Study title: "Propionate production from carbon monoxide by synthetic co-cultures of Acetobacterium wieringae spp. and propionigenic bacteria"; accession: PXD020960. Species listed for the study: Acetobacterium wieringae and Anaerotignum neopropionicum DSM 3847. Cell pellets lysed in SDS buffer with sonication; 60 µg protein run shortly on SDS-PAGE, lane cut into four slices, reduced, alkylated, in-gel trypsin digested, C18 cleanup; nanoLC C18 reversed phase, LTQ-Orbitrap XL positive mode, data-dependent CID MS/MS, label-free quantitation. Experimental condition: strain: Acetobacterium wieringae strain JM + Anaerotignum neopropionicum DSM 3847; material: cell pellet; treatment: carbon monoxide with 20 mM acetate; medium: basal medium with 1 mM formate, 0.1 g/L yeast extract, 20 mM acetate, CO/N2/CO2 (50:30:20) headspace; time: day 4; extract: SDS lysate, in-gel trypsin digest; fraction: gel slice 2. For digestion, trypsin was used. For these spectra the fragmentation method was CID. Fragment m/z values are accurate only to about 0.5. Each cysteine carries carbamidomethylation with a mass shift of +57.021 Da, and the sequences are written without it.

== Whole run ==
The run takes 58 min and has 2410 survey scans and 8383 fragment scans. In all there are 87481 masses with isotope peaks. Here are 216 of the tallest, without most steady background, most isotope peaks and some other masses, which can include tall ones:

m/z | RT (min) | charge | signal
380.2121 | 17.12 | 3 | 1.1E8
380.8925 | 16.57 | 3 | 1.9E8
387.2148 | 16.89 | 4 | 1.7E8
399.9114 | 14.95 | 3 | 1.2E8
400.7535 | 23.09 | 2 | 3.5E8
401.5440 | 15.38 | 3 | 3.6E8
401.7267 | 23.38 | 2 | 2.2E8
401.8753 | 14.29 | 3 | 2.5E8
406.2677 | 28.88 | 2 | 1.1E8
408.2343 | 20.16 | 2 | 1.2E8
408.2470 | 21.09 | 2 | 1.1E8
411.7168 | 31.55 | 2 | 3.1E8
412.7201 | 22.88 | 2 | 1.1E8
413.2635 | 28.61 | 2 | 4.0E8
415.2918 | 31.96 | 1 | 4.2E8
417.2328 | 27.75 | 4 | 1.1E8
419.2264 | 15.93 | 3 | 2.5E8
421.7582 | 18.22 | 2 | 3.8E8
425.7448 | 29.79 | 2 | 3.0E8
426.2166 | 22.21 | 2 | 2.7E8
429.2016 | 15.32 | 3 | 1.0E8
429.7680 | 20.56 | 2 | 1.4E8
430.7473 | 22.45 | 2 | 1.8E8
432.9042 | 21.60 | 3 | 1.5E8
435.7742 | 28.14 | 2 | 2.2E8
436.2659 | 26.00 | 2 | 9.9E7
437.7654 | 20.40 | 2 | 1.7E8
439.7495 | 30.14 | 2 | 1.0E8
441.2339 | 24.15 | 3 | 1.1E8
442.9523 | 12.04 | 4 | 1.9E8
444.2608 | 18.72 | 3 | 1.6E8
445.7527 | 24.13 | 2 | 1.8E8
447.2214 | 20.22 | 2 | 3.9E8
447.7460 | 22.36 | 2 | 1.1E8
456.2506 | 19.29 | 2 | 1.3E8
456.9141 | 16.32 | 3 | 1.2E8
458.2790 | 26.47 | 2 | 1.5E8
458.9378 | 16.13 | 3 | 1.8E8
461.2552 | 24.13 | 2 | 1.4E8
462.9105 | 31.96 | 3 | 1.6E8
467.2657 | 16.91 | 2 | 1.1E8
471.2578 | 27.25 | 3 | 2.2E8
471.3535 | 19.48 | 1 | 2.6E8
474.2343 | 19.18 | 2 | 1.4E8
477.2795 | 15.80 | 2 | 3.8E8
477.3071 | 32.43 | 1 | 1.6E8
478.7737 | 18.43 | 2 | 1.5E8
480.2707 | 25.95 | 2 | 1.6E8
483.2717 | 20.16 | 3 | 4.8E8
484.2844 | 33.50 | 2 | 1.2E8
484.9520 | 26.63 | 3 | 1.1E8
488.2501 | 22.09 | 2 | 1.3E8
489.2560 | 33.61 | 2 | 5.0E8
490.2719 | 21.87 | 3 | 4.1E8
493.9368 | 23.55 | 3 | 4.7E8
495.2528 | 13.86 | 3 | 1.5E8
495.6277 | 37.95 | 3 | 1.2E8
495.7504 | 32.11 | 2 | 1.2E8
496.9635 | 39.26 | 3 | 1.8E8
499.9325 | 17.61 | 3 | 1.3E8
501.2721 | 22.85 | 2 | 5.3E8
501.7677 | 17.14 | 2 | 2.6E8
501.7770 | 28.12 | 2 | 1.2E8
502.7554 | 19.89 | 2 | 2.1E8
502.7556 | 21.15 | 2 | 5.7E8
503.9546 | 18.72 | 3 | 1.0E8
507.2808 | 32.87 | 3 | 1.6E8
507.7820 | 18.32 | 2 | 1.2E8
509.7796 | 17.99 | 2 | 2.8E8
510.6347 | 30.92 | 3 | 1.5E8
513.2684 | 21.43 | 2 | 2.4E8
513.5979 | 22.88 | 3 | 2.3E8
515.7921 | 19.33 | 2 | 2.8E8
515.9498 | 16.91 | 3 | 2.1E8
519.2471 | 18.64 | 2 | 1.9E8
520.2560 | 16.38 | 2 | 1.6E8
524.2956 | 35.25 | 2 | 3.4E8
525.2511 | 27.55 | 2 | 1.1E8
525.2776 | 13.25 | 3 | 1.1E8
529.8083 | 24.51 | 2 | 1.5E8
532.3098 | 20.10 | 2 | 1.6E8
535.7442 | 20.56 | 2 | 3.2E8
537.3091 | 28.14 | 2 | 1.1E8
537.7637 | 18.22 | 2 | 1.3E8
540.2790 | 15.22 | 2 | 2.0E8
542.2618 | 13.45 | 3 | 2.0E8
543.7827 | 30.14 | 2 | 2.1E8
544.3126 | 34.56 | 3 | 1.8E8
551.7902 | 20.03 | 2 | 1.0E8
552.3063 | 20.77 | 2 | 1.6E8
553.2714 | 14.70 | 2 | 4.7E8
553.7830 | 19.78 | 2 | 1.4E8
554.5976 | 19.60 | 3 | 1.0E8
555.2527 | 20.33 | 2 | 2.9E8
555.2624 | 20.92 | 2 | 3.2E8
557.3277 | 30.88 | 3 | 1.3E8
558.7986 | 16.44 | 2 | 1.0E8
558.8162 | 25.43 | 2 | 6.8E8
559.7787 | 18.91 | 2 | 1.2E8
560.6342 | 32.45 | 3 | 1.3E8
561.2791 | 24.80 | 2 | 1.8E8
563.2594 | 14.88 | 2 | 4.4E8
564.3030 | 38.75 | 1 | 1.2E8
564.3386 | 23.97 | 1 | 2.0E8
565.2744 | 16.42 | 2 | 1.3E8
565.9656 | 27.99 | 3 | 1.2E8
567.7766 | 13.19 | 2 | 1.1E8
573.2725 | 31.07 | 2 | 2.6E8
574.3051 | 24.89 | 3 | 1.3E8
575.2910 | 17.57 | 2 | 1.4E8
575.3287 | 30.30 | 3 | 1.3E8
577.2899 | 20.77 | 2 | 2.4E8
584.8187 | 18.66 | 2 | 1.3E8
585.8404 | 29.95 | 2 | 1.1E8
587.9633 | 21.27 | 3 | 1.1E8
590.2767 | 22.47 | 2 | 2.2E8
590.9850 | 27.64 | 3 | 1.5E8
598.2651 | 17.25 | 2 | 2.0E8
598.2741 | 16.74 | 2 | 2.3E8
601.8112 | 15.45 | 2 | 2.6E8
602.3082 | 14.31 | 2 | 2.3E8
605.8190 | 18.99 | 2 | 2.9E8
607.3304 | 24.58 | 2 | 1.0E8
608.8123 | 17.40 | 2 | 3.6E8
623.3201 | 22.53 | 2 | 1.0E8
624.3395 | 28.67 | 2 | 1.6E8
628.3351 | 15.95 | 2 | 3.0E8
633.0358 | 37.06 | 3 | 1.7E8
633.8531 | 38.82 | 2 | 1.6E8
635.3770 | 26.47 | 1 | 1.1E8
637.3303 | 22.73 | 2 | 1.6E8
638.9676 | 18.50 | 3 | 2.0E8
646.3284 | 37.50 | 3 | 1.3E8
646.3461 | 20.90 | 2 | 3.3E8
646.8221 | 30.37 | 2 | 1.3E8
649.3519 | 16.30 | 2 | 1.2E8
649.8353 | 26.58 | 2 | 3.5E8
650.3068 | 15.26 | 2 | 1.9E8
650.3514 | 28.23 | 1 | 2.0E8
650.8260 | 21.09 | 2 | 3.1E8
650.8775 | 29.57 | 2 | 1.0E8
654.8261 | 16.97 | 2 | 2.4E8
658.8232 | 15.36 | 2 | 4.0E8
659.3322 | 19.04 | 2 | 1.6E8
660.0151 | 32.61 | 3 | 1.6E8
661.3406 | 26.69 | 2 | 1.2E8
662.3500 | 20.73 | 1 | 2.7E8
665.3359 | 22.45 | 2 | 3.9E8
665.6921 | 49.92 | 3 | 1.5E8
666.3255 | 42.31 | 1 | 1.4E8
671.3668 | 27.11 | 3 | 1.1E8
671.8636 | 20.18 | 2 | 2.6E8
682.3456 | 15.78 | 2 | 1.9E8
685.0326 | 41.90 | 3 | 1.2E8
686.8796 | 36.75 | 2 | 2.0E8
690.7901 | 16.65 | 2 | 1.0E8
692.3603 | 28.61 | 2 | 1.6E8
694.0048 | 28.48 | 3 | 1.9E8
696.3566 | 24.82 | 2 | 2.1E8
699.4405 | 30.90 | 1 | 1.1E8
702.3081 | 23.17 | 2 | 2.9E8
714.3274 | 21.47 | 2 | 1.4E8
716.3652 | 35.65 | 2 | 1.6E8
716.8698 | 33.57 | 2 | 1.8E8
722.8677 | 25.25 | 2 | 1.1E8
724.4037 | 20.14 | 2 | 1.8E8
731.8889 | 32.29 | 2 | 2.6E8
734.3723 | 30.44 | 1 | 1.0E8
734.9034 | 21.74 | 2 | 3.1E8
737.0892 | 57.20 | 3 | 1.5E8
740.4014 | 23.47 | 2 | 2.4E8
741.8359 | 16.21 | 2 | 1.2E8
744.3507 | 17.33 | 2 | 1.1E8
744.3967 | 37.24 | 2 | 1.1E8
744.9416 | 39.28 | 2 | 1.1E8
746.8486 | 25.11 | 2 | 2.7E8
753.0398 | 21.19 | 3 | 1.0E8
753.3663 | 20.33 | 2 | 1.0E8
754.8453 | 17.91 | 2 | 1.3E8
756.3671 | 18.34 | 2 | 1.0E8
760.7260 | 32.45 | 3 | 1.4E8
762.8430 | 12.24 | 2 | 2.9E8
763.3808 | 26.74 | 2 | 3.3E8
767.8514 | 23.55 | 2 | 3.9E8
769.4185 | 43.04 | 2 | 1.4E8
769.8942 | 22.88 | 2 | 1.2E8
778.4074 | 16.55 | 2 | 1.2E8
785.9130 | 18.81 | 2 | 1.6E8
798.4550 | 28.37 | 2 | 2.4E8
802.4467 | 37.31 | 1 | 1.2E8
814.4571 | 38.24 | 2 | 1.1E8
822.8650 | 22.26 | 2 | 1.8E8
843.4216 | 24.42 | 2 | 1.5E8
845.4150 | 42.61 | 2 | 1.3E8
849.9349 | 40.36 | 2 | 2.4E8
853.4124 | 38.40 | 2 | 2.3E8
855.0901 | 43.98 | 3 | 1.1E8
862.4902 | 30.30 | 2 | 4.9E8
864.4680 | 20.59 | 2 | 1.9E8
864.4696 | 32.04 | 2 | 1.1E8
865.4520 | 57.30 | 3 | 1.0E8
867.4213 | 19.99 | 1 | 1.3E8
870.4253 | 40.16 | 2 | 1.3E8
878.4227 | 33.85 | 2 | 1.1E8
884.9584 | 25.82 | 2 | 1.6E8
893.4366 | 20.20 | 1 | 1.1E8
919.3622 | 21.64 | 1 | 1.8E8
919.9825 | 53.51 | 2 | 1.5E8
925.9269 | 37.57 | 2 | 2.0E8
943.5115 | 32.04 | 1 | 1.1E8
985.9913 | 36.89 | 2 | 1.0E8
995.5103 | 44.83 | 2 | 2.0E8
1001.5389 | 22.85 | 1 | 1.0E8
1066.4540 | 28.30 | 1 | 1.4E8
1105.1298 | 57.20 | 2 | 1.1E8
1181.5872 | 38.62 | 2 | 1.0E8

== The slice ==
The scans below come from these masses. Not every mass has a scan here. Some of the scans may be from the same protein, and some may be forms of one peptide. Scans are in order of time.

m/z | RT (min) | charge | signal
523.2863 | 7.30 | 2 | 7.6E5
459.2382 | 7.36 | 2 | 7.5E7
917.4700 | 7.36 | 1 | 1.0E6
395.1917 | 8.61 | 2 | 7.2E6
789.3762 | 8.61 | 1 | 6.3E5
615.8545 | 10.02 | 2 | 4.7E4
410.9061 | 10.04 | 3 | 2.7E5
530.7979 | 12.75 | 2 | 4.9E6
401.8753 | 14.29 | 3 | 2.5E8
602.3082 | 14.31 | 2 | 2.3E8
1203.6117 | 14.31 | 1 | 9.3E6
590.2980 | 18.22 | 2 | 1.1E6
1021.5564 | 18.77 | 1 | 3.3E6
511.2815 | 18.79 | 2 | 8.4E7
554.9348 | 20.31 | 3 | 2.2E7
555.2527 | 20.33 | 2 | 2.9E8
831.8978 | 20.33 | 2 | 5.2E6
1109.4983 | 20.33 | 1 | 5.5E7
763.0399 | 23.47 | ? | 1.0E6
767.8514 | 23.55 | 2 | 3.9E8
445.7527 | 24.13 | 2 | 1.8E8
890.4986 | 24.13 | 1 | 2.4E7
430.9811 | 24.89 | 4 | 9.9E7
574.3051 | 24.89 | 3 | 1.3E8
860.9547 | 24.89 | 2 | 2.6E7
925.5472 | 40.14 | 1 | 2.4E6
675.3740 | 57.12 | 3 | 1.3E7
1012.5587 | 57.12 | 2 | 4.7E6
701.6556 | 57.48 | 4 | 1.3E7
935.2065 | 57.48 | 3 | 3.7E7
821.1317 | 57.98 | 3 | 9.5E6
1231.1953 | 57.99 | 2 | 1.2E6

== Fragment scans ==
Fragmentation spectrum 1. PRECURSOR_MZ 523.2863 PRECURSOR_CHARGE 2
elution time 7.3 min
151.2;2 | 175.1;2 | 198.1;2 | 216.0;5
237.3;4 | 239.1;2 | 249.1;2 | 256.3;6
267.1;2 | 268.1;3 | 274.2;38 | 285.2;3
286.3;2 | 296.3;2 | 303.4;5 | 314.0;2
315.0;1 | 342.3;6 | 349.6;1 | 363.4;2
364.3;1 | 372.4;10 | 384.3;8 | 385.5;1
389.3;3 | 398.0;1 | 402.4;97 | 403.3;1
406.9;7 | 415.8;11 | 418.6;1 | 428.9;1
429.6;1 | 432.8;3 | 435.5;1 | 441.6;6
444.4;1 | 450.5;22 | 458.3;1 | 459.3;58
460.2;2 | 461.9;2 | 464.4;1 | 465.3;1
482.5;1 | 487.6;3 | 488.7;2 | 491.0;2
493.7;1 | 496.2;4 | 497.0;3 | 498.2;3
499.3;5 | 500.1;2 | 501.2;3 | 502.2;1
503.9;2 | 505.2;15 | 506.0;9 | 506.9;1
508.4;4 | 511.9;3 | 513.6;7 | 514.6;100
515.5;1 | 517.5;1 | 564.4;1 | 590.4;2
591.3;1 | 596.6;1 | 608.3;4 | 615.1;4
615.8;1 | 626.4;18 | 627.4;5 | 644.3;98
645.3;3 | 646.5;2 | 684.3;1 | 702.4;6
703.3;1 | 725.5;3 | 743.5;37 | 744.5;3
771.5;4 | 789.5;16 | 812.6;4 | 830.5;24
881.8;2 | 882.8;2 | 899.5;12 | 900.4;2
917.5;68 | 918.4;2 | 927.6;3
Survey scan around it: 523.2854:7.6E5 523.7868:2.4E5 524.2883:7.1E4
Ion assignments:
402.4: y3
743.5: y6
830.5: y7
415.8: y7++
917.5: y8
459.3: y8++
644.3: b6
899.5: b8
384.3: y3-H2O
499.3: y4-H2O
812.6: y7-H2O
626.4: b6-H2O
372.4: y6++ or b7++
450.5: b8++ or y8-H2O++
514.6: p-H2O++
403.3: y3 M+1
645.3: b6 M+1
744.5: y6 M+1
918.4: y8 M+1
Interpretation: KSSPEDVRK
Probability correct: 99%
Not ruled out: n/a

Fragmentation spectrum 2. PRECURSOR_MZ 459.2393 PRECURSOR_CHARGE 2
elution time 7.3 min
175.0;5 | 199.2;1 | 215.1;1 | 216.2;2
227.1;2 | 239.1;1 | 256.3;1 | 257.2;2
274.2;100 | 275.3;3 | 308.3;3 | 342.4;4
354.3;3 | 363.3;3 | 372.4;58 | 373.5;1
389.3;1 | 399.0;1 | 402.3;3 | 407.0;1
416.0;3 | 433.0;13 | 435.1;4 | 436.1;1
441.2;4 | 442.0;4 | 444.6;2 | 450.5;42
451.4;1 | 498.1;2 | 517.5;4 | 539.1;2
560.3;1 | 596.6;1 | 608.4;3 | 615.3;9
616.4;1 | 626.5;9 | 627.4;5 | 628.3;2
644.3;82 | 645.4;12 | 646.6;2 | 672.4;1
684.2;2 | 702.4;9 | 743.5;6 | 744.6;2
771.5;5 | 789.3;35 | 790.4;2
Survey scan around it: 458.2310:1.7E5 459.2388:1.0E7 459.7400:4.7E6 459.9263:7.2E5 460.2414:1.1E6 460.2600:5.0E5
Against scan 1, this peptide measures about 128.09 Da lighter. Recurring here: scan 1's b6. Shifted by that mass: that scan's y3 to 274.2 (y2 here), y6 to 615.3 (y5 here), y7 to 702.4 (y6 here), y8 to 789.3 (y7 here).
Ion assignments:
175.0: y1
274.2: y2
615.3: y5
308.3: y5++
702.4: y6
789.3: y7
644.3: b6
743.5: b7
372.4: b7++
257.2: y2-NH3
450.5: p-H2O++
616.4: y5 M+1
645.4: b6 M+1
744.6: b7 M+1
790.4: y7 M+1
Interpretation: KSSPEDVR
Probability correct: 99%
Not ruled out: n/a

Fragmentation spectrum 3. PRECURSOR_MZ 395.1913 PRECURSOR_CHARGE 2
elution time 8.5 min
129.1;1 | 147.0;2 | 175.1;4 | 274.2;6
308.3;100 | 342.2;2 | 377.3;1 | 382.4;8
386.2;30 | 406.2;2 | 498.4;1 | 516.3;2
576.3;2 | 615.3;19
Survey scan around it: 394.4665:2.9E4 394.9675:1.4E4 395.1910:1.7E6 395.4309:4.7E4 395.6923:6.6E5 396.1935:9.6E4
Against scan 2, this peptide measures about 128.10 Da lighter. Recurring here: scan 2's y2 and y5++. Shifted by that mass: that scan's b6 to 516.3 (b5 here).
Ion assignments:
274.2: y2
308.3: y5++
516.3: b5
615.3: y5 or b6
386.2: p-H2O++
Interpretation: SSPEDVR
Probability correct: 95%
Not ruled out: n/a

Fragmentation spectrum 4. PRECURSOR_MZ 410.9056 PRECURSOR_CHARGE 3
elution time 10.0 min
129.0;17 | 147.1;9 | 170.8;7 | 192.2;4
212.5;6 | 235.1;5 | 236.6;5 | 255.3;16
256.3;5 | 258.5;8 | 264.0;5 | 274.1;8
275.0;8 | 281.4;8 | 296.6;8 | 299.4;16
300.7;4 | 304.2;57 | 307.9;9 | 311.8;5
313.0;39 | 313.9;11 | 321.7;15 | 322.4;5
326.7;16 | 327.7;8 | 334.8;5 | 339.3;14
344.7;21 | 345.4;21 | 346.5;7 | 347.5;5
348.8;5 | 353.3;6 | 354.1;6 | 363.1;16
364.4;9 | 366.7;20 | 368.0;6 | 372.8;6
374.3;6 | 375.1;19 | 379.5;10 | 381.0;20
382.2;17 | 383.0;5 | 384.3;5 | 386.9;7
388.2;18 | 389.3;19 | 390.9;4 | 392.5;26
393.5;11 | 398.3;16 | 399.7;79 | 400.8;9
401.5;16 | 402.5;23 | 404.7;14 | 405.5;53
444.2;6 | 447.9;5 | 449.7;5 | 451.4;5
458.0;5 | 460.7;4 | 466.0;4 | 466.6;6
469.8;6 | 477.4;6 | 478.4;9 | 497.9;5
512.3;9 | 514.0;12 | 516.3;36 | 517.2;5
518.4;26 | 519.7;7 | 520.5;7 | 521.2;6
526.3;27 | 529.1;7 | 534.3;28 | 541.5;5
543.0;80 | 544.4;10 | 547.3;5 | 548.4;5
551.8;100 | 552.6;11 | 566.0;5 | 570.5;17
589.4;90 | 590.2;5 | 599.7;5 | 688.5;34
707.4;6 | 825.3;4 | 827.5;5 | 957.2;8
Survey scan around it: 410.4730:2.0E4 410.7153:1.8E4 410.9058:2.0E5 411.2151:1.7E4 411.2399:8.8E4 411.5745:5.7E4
Ion assignments:
147.1: y1
389.3: y3
518.4: y4
589.4: y5
688.5: y6
466.0: y8++
516.3: y9++
551.8: y10++
321.7: b6++
478.4: b9++
543.0: b10++
398.3: b4-NH3
313.0: b6-H2O++
344.7: y6++ or y9+++
590.2: y5 M+1
Interpretation: KATNKVAELEK
Probability correct: 95%
Not ruled out: n/a

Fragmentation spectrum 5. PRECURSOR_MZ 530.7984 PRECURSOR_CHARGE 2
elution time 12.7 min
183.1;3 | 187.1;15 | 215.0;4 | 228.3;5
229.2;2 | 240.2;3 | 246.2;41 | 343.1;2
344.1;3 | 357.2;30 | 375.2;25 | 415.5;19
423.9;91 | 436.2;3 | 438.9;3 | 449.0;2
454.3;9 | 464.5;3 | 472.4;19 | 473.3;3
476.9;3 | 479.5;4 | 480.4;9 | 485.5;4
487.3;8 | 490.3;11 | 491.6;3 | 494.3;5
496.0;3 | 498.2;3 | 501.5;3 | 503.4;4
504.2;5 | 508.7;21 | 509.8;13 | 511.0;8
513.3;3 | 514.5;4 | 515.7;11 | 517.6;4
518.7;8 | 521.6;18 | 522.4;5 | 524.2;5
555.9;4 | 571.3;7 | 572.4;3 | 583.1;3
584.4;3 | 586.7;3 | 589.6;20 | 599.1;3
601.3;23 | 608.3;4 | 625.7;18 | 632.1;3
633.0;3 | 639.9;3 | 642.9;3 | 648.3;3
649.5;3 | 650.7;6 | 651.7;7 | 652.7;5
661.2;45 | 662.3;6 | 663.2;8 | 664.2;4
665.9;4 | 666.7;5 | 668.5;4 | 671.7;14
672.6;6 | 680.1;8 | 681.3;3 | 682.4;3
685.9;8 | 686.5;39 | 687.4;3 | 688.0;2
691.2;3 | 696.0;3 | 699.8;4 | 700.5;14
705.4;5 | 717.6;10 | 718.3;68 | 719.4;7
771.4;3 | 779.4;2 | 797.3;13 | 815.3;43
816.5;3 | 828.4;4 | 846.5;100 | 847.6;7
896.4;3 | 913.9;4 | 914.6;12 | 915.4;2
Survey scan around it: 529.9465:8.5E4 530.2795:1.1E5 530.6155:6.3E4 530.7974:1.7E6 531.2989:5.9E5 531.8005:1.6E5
Ion assignments:
246.2: y2
375.2: y3
490.3: y4
589.6: y5
718.3: y6
846.5: y7
423.9: y7++
480.4: y8++
472.4: b4
686.5: b6
815.3: b7
914.6: b8
357.2: y3-H2O
454.3: b4-H2O
797.3: b7-H2O
187.1: a2
687.4: b6 M+1
719.4: y6 M+1
816.5: b7 M+1
847.6: y7 M+1
915.4: b8 M+1
Interpretation: TLKEVDEVK
Probability correct: 99%
Not ruled out: n/a

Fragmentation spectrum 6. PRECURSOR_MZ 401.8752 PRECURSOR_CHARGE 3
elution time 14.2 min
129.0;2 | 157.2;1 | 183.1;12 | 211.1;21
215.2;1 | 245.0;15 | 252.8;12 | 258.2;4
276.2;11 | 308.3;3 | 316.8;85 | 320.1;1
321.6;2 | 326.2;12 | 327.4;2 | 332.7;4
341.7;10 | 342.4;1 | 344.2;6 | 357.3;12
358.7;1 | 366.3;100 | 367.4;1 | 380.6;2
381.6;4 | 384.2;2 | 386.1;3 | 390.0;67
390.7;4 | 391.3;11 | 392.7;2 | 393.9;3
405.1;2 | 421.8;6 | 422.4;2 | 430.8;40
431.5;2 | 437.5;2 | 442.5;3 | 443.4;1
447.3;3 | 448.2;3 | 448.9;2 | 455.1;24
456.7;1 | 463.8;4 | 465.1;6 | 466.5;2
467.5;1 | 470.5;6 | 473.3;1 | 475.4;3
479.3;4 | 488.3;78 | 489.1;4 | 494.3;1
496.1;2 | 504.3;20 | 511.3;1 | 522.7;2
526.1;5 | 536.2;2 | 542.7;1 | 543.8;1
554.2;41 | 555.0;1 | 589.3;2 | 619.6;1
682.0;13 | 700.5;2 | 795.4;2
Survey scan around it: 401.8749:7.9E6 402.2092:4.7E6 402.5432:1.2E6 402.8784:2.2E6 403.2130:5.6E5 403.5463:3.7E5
Ion assignments:
276.2: y2
391.3: y3
504.3: y4
252.8: y4++
316.8: y5++
366.3: y6++
430.8: y7++
488.3: y8++
344.2: b3
700.5: b6
465.1: b8++
258.2: y2-H2O
357.3: y6-H2O++
421.8: y7-H2O++
479.3: y8-H2O++
211.1: b2-H2O
455.1: b4-H2O
341.7: b6-H2O++
326.2: b3-H2O or y8+++
Interpretation: EVDEVKIDEK
Probability correct: 99%
Not ruled out: n/a

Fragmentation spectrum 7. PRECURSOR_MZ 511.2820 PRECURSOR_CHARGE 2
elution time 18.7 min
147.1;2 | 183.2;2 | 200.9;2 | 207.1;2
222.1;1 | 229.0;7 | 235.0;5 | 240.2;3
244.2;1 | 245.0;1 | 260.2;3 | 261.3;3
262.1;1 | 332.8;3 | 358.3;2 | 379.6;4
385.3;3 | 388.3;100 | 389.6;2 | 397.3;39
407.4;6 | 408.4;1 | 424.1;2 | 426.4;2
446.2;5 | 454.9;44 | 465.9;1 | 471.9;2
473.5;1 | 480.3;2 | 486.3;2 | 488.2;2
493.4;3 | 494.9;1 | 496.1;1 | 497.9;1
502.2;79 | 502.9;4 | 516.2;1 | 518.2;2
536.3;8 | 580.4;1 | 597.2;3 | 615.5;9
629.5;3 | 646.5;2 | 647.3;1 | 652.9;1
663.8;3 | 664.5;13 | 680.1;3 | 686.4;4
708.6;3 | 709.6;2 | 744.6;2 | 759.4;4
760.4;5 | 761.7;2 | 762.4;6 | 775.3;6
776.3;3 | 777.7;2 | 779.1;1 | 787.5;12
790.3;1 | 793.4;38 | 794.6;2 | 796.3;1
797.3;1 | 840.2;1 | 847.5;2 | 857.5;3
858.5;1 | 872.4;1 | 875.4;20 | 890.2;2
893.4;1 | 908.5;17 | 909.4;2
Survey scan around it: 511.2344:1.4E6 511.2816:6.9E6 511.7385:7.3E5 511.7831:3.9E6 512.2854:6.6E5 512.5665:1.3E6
Ion assignments:
147.1: y1
260.2: y2
407.4: y3
536.3: y4
664.5: y5
332.8: y5++
793.4: y6
397.3: y6++
908.5: y7
454.9: y7++
229.0: b2
486.3: b4
615.5: b5
762.4: b6
875.4: b7
388.3: y6-H2O++
597.2: b5-H2O
857.5: b7-H2O
502.2: p-H2O++
408.4: y3 M+1
858.5: b7-H2O M+1
909.4: y7 M+1
Interpretation: IDEKEFIK
Probability correct: 99%
Not ruled out: n/a

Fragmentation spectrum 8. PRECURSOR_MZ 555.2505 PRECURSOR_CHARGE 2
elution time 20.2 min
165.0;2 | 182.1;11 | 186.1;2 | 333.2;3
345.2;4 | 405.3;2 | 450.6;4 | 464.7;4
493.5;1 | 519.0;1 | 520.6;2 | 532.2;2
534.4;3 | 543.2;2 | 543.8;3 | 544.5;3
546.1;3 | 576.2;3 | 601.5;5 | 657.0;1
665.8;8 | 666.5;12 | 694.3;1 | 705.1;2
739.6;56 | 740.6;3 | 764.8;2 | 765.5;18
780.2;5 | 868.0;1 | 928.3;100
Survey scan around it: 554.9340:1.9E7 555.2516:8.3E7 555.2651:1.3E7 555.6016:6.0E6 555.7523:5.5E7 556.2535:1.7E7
Ion assignments:
182.1: y1
345.2: y2
576.2: y4
705.1: y5
405.3: b3
534.4: b4
694.3: b5
765.5: b6
928.3: b7
464.7: b7++
666.5: a5
Interpretation: KIYECAYY
Probability correct: 99%
Not ruled out: n/a

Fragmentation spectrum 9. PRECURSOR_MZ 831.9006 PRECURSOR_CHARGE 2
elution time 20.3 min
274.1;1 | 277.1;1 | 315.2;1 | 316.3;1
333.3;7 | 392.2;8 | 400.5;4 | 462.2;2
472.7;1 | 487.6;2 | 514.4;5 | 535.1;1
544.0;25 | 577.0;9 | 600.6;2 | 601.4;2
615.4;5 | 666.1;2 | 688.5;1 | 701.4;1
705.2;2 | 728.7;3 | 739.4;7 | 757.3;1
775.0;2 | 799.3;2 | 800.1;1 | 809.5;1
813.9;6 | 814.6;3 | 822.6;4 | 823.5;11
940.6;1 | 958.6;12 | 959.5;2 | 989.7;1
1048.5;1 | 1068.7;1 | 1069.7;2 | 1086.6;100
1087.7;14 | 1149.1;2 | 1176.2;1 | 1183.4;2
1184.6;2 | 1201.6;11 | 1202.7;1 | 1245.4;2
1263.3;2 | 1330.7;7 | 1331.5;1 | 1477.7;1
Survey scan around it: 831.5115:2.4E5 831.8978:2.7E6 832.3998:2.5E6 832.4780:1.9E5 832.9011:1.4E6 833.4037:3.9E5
Ion assignments:
400.5: y3
514.4: y4
615.4: y5
728.7: y6
1086.6: y9
544.0: y9++
1201.6: y10
601.4: y10++
1330.7: y11
739.4: y12++
775.0: y13++
333.3: b3
577.0: b5
1263.3: b11
1087.7: y9 M+1
1202.7: y10 M+1
1331.5: y11 M+1
Interpretation: NAFEDPCTLTNPRK
Probability correct: 99%
Not ruled out: n/a

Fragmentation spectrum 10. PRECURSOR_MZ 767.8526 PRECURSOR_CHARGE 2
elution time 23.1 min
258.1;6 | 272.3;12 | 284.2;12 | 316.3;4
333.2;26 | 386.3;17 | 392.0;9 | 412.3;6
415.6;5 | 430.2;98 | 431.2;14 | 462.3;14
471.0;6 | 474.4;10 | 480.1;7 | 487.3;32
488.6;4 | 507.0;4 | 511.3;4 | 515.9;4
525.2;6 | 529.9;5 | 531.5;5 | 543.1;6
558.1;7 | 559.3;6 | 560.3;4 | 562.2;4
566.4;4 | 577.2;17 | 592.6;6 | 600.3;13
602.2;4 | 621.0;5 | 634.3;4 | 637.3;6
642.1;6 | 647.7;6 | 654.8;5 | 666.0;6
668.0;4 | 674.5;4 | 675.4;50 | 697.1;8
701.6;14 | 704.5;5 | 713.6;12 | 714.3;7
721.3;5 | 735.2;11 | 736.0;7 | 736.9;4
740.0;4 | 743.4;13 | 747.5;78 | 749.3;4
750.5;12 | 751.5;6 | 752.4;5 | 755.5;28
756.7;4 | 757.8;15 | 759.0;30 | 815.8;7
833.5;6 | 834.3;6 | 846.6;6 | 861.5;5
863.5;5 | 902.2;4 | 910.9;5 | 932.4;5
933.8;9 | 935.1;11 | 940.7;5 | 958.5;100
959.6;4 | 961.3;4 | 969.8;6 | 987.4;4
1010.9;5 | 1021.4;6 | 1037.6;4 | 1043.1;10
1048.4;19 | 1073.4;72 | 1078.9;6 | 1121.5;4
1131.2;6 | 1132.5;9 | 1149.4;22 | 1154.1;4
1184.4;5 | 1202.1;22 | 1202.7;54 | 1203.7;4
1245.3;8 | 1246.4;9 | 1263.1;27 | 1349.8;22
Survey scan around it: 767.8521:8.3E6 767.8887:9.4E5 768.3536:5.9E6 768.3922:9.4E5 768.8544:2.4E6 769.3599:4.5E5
Relative to scan 9, the neutral mass is about 128.10 Da lighter. Recurring here: that scan's b3 and b5. Moved by the same mass: scan 9's y3 to 272.3 (y2 here), y4 to 386.3 (y3 here), y5 to 487.3 (y4 here), y6 to 600.3 (y5 here), y9 to 958.5 (y8 here).
Ion assignments:
272.3: y2
386.3: y3
487.3: y4
600.3: y5
701.6: y6
861.5: y7
958.5: y8
1073.4: y9
1202.7: y10
1349.8: y11
675.4: y11++
333.2: b3
462.3: b4
577.2: b5
674.5: b6
834.3: b7
935.1: b8
1048.4: b9
1149.4: b10
1132.5: b10-NH3
759.0: p-H2O++
959.6: y8 M+1
1203.7: y10 M+1
Interpretation: NAFEDPCTLTNPR
Probability correct: 99%
Not ruled out: n/a

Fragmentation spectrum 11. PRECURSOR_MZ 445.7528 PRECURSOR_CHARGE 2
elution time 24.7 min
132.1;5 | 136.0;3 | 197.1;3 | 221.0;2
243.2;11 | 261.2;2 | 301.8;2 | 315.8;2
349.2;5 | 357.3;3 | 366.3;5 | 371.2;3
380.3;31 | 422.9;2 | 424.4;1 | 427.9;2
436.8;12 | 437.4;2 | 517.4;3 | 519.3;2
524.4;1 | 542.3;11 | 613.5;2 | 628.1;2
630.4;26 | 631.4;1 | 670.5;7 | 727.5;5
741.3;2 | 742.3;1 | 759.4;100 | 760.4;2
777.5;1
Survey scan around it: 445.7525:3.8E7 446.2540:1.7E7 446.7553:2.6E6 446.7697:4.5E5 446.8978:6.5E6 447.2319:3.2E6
Ion assignments:
132.1: y1
261.2: y2
542.3: y5
670.5: y6
727.5: y7
349.2: b3
517.4: b5
630.4: b6
315.8: b6++
759.4: b7
380.3: b7++
243.2: y2-H2O
357.3: y3-NH3
436.8: p-H2O++
631.4: b6 M+1
760.4: b7 M+1
Interpretation: YGKPALEI
Probability correct: 99%
Not ruled out: n/a

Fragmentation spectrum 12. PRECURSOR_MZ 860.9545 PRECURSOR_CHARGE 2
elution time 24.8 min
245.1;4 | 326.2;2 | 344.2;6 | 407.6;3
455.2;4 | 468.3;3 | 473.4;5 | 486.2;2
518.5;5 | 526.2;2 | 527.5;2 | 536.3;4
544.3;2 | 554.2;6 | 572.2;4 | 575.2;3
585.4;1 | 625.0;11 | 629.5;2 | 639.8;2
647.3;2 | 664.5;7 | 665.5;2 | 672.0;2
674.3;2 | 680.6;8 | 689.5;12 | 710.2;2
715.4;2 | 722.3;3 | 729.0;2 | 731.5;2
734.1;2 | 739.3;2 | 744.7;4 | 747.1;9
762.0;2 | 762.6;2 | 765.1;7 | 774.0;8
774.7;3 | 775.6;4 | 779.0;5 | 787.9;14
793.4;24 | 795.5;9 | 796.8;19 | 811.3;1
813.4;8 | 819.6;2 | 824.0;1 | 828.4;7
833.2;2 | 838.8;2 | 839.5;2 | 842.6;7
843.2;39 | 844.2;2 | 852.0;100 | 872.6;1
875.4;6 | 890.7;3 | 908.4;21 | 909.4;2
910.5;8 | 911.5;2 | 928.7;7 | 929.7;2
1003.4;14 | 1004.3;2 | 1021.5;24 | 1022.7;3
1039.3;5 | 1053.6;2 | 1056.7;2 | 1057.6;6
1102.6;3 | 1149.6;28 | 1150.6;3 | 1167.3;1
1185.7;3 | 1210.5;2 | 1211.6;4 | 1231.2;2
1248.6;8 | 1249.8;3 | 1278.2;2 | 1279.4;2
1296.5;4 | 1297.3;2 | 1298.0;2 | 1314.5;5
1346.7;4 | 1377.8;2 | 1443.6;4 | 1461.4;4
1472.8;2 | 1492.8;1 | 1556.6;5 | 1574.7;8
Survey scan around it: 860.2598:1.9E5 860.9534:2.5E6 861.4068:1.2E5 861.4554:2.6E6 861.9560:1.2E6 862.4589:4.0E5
Relative to scan 6, this peptide measures about 517.29 Da heavier. Shared peaks include that scan's b3. Shifted by that mass, divided by the ion's charge: scan 6's y2 to 793.4 (y6 here), y3 to 908.4 (y7 here), y4 to 1021.5 (y8 here), y5++ to 575.2 (y9++ here), y6++ to 625.0 (y10++ here).
Ion assignments:
536.3: y4
664.5: y5
793.4: y6
908.4: y7
1021.5: y8
1149.6: y9
575.2: y9++
1248.6: y10
625.0: y10++
689.5: y11++
747.1: y12++
796.8: y13++
344.2: b3
572.2: b5
813.4: b7
1057.6: b9
1185.7: b10
1314.5: b11
1574.7: b13
1003.4: y8-H2O
326.2: b3-H2O
455.2: b4-H2O
554.2: b5-H2O
795.5: b7-H2O
910.5: b8-H2O
1296.5: b11-H2O
1443.6: b12-H2O
1556.6: b13-H2O
852.0: p-H2O++
665.5: y5 M+1
909.4: y7 M+1
1004.3: y8-H2O M+1
1022.7: y8 M+1
1150.6: y9 M+1
Interpretation: EVDEVKIDEKEFIK
Probability correct: 99%
Not ruled out: n/a

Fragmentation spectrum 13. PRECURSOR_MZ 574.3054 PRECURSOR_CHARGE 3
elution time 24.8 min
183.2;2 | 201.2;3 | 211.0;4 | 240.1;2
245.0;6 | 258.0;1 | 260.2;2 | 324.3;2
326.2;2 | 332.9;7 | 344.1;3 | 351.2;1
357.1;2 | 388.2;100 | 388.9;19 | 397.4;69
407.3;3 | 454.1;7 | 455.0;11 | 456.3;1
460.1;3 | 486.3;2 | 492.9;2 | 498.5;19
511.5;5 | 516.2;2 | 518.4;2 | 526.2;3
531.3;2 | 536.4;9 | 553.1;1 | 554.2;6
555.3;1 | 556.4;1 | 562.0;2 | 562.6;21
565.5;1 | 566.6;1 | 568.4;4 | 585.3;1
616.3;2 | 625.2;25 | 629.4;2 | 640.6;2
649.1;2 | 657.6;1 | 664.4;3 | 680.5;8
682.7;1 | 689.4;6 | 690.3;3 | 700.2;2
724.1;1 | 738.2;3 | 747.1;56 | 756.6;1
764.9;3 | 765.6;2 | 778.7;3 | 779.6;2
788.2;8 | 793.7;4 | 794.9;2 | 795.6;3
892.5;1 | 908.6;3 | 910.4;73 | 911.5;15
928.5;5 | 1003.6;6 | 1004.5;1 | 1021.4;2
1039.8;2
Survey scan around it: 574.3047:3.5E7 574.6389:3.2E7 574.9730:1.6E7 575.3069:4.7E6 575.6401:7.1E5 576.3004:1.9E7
Same neutral mass as scan 12, in a different charge state and at about the same time. The peaks in common include that scan's b3, y4, y5, y7, y10++, y11++ and y12++.
Ion assignments:
536.4: y4
664.4: y5
332.9: y5++
397.4: y6++
908.6: y7
455.0: y7++
511.5: y8++
625.2: y10++
689.4: y11++
747.1: y12++
498.5: y12+++
344.1: b3
928.5: b8
1003.6: y8-H2O
326.2: b3-H2O
201.2: a2
1004.5: y8-H2O M+1
Interpretation: EVDEVKIDEKEFIK
Probability correct: 99%
Not ruled out: n/a

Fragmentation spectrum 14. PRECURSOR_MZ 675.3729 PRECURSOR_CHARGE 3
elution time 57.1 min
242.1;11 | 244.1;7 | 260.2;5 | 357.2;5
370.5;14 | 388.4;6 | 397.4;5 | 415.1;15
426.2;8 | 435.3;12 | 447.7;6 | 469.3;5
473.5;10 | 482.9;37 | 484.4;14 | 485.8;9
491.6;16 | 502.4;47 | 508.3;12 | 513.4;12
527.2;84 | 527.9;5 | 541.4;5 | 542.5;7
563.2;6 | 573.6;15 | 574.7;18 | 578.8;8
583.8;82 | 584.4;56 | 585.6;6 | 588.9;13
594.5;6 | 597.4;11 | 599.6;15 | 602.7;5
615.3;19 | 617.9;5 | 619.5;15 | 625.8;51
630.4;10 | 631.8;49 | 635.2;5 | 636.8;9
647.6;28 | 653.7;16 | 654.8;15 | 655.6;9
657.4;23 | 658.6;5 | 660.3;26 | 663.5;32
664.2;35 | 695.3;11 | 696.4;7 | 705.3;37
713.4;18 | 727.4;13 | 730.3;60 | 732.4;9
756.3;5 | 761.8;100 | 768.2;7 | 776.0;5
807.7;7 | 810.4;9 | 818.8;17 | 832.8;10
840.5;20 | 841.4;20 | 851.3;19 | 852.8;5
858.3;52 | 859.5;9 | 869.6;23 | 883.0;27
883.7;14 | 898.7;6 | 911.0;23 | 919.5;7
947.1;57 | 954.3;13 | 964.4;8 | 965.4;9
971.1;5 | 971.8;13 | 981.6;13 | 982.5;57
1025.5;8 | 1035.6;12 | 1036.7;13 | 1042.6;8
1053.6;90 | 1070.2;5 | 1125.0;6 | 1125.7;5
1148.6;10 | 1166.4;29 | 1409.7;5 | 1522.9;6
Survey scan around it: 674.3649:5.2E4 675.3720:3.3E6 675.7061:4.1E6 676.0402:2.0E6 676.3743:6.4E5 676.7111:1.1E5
Ion assignments:
260.2: y2
388.4: y3
502.4: y4
615.3: y5
730.3: y6
858.3: y7
1042.6: y9
242.1: b2
541.4: b5
768.2: b7
869.6: b8
982.5: b9
1053.6: b10
527.2: b10++
583.8: b11++
1409.7: b13
705.3: b13++
1522.9: b14
761.8: b14++
818.8: b15++
883.0: b16++
947.1: b17++
597.4: y5-H2O
851.3: b8-H2O
964.4: b9-H2O
482.9: b9-H2O++
1035.6: b10-H2O
859.5: y7 M+1
Interpretation: QLGIENITIAIQDLNQQL
Probability correct: 99%
Not ruled out: n/a

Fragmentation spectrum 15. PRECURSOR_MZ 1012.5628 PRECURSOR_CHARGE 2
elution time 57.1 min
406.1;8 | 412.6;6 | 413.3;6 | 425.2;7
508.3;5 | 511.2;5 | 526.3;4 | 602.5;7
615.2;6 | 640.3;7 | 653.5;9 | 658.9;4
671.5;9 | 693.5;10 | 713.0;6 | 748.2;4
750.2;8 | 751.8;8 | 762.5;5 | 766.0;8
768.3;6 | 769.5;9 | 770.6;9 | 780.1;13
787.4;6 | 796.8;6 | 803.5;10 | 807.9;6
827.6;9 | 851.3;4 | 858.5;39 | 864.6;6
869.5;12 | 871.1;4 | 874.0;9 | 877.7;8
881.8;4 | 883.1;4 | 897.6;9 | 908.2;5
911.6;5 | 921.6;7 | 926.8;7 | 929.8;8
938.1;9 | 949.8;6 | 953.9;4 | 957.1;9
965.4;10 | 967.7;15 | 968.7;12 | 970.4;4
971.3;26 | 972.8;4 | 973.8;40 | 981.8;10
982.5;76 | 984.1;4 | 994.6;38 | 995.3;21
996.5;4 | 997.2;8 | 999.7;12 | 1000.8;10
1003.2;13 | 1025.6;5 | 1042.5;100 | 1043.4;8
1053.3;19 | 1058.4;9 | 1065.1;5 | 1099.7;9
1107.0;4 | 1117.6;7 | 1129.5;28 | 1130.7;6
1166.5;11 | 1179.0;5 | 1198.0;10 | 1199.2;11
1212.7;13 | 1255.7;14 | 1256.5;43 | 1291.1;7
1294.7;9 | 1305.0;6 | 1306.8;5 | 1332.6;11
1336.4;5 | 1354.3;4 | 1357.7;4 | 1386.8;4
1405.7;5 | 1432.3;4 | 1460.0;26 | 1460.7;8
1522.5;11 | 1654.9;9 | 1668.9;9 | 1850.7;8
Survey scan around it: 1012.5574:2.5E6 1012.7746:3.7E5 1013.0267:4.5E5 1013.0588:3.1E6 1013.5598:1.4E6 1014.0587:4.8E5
The same neutral mass as scan 14, in a different charge state and at about the same time. The peaks in common include that scan's b7, b8, b9, b10, b14, y5, y7 and y9.
Ion assignments:
615.2: y5
858.5: y7
971.3: y8
1042.5: y9
1256.5: y11
768.3: b7
869.5: b8
982.5: b9
1053.3: b10
1166.5: b11
1294.7: b12
1522.5: b14
750.2: b7-H2O
851.3: b8-H2O
965.4: b9-NH3
1003.2: p-H2O++
1043.4: y9 M+1
Interpretation: QLGIENITIAIQDLNQQL
Probability correct: 98%
Not ruled out: n/a

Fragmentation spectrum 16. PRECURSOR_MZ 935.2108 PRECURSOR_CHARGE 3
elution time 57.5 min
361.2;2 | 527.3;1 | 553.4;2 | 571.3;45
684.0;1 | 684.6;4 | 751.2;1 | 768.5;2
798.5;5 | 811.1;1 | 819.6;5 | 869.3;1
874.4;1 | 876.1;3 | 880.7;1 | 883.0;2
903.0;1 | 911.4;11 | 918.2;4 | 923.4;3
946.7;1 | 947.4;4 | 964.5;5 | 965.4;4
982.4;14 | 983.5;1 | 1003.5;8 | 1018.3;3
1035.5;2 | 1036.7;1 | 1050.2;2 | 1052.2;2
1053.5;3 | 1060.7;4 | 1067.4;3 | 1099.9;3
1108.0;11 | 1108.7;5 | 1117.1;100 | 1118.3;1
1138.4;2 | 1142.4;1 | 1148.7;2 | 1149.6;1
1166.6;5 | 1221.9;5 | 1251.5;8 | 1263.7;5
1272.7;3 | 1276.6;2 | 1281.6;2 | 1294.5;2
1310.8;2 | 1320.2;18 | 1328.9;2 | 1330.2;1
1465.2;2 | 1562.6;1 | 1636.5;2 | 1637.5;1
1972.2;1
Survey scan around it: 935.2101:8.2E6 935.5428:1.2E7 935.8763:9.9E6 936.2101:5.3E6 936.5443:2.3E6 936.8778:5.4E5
Against scan 15, the neutral mass is about 779.50 Da heavier. Recurring here: that scan's b9, b10, b11 and b12.
Ion assignments:
361.2: y3
571.3: y5
798.5: y7
819.6: y14++
876.1: y15++
982.4: b9
1053.5: b10
1166.6: b11
1294.5: b12
883.0: b16++
947.4: b17++
1003.5: b18++
1060.7: b19++
1117.1: b20++
553.4: y5-H2O
964.5: b9-H2O
1108.0: b20-H2O++
1320.2: b24-H2O++
911.4: y16++ or y8
983.5: b9 M+1
Interpretation: QLGIENITIAIQDLNQQLNIPLTLK
Probability correct: 90%
Not ruled out: n/a

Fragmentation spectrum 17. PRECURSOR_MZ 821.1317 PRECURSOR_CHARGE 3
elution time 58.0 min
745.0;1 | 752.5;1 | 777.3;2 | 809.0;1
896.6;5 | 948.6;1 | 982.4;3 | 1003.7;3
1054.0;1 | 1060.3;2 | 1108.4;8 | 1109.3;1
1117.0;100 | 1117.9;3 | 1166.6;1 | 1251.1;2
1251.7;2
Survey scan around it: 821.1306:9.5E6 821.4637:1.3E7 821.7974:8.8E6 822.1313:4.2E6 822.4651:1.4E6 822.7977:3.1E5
Compared with scan 16, this peptide measures about 342.24 Da lighter. The peaks in common include that scan's b9, b11, b18++ and b20++.
Ion assignments:
982.4: b9
1166.6: b11
1003.7: b18++
1117.0: b20++
1108.4: b20-H2O++
Interpretation: QLGIENITIAIQDLNQQLNIPL
Probability correct: 60%
Not ruled out: something else (prob. 40%)

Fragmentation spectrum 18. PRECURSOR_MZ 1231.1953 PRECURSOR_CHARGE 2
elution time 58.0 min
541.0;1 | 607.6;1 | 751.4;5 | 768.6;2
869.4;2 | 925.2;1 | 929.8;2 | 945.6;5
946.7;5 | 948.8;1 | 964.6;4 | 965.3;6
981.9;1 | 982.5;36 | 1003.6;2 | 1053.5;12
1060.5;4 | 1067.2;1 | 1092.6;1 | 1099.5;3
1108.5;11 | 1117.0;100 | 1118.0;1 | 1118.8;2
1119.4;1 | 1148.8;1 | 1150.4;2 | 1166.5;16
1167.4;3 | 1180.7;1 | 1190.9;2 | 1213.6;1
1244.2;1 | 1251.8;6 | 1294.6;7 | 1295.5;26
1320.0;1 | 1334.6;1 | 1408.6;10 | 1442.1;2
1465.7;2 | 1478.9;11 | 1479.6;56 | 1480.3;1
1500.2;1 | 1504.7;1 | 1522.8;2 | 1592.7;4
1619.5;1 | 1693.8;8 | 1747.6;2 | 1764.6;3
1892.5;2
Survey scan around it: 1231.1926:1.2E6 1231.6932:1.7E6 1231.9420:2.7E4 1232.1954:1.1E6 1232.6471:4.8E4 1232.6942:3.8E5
Compared with scan 16, the neutral mass is about 342.23 Da lighter. The peaks in common include that scan's b9, b10, b11 and b12.
Ion assignments:
1295.5: y11
1408.6: y12
1479.6: y13
1592.7: y14
1693.8: y15
869.4: b8
982.5: b9
1053.5: b10
1166.5: b11
1294.6: b12
1150.4: y10-NH3
751.4: b7-NH3
964.6: b9-H2O
965.3: b9-NH3
1504.7: b14-H2O
Interpretation: QLGIENITIAIQDLNQQLNIPL
Probability correct: 90%
Not ruled out: n/a

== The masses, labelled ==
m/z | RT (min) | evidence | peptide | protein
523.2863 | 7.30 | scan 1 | KSSPEDVRK | Iron-containing alcohol dehydrogenase (A0A5D0WWM4)
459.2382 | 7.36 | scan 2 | KSSPEDVR | Iron-containing alcohol dehydrogenase (A0A5D0WWM4)
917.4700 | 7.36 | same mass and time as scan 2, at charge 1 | KSSPEDVR | Iron-containing alcohol dehydrogenase (A0A5D0WWM4)
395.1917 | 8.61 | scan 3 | SSPEDVR | Iron-containing alcohol dehydrogenase (A0A5D0WWM4)
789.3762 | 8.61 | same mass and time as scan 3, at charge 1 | SSPEDVR | Iron-containing alcohol dehydrogenase (A0A5D0WWM4)
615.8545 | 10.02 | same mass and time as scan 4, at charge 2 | KATNKVAELEK | Iron-containing alcohol dehydrogenase (A0A5D0WWM4)
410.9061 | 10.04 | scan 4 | KATNKVAELEK | Iron-containing alcohol dehydrogenase (A0A5D0WWM4)
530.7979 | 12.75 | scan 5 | TLKEVDEVK | Iron-containing alcohol dehydrogenase (A0A5D0WWM4)
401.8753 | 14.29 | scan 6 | EVDEVKIDEK | Iron-containing alcohol dehydrogenase (A0A5D0WWM4)
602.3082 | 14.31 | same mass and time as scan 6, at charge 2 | EVDEVKIDEK | Iron-containing alcohol dehydrogenase (A0A5D0WWM4)
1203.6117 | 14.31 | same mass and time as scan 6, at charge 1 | EVDEVKIDEK | Iron-containing alcohol dehydrogenase (A0A5D0WWM4)
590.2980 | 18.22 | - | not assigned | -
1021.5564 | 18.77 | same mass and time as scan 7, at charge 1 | IDEKEFIK | Iron-containing alcohol dehydrogenase (A0A5D0WWM4)
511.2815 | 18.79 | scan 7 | IDEKEFIK | Iron-containing alcohol dehydrogenase (A0A5D0WWM4)
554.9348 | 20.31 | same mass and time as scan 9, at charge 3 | NAFEDPCTLTNPRK | Iron-containing alcohol dehydrogenase (A0A5D0WWM4)
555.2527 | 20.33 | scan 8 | KIYECAYY | Iron-containing alcohol dehydrogenase (A0A5D0WWM4)
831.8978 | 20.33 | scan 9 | NAFEDPCTLTNPRK | Iron-containing alcohol dehydrogenase (A0A5D0WWM4)
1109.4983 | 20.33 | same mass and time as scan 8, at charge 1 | KIYECAYY | Iron-containing alcohol dehydrogenase (A0A5D0WWM4)
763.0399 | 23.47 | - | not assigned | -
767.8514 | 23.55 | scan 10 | NAFEDPCTLTNPR | Iron-containing alcohol dehydrogenase (A0A5D0WWM4)
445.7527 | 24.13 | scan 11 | YGKPALEI | Iron-containing alcohol dehydrogenase (A0A5D0WWM4)
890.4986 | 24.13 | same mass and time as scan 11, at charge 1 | YGKPALEI | Iron-containing alcohol dehydrogenase (A0A5D0WWM4)
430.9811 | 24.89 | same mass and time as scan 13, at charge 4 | EVDEVKIDEKEFIK | Iron-containing alcohol dehydrogenase (A0A5D0WWM4)
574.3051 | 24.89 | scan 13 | EVDEVKIDEKEFIK | Iron-containing alcohol dehydrogenase (A0A5D0WWM4)
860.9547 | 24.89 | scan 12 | EVDEVKIDEKEFIK | Iron-containing alcohol dehydrogenase (A0A5D0WWM4)
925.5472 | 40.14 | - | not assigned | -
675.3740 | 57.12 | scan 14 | QLGIENITIAIQDLNQQL | Iron-containing alcohol dehydrogenase (A0A5D0WWM4)
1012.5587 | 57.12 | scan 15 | QLGIENITIAIQDLNQQL | Iron-containing alcohol dehydrogenase (A0A5D0WWM4)
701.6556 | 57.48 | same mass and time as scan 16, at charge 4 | QLGIENITIAIQDLNQQLNIPLTLK | Iron-containing alcohol dehydrogenase (A0A5D0WWM4)
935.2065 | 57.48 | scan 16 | QLGIENITIAIQDLNQQLNIPLTLK | Iron-containing alcohol dehydrogenase (A0A5D0WWM4)
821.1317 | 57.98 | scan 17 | QLGIENITIAIQDLNQQLNIPL (uncertain) | Iron-containing alcohol dehydrogenase (A0A5D0WWM4), if the peptide is right
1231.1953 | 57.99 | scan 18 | QLGIENITIAIQDLNQQLNIPL | Iron-containing alcohol dehydrogenase (A0A5D0WWM4)

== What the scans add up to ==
- Scans 1, 2, 3, 4, 5, 6, 7, 8, 9, 10, 11, 12, 13, 14, 15, 16 and 18: 15 peptides of Iron-containing alcohol dehydrogenase (FXB42_01820, A0A5D0WWM4). These scans cover residues 293-342 and 350-385 of its 385 residues. Scan 17 may belong here too.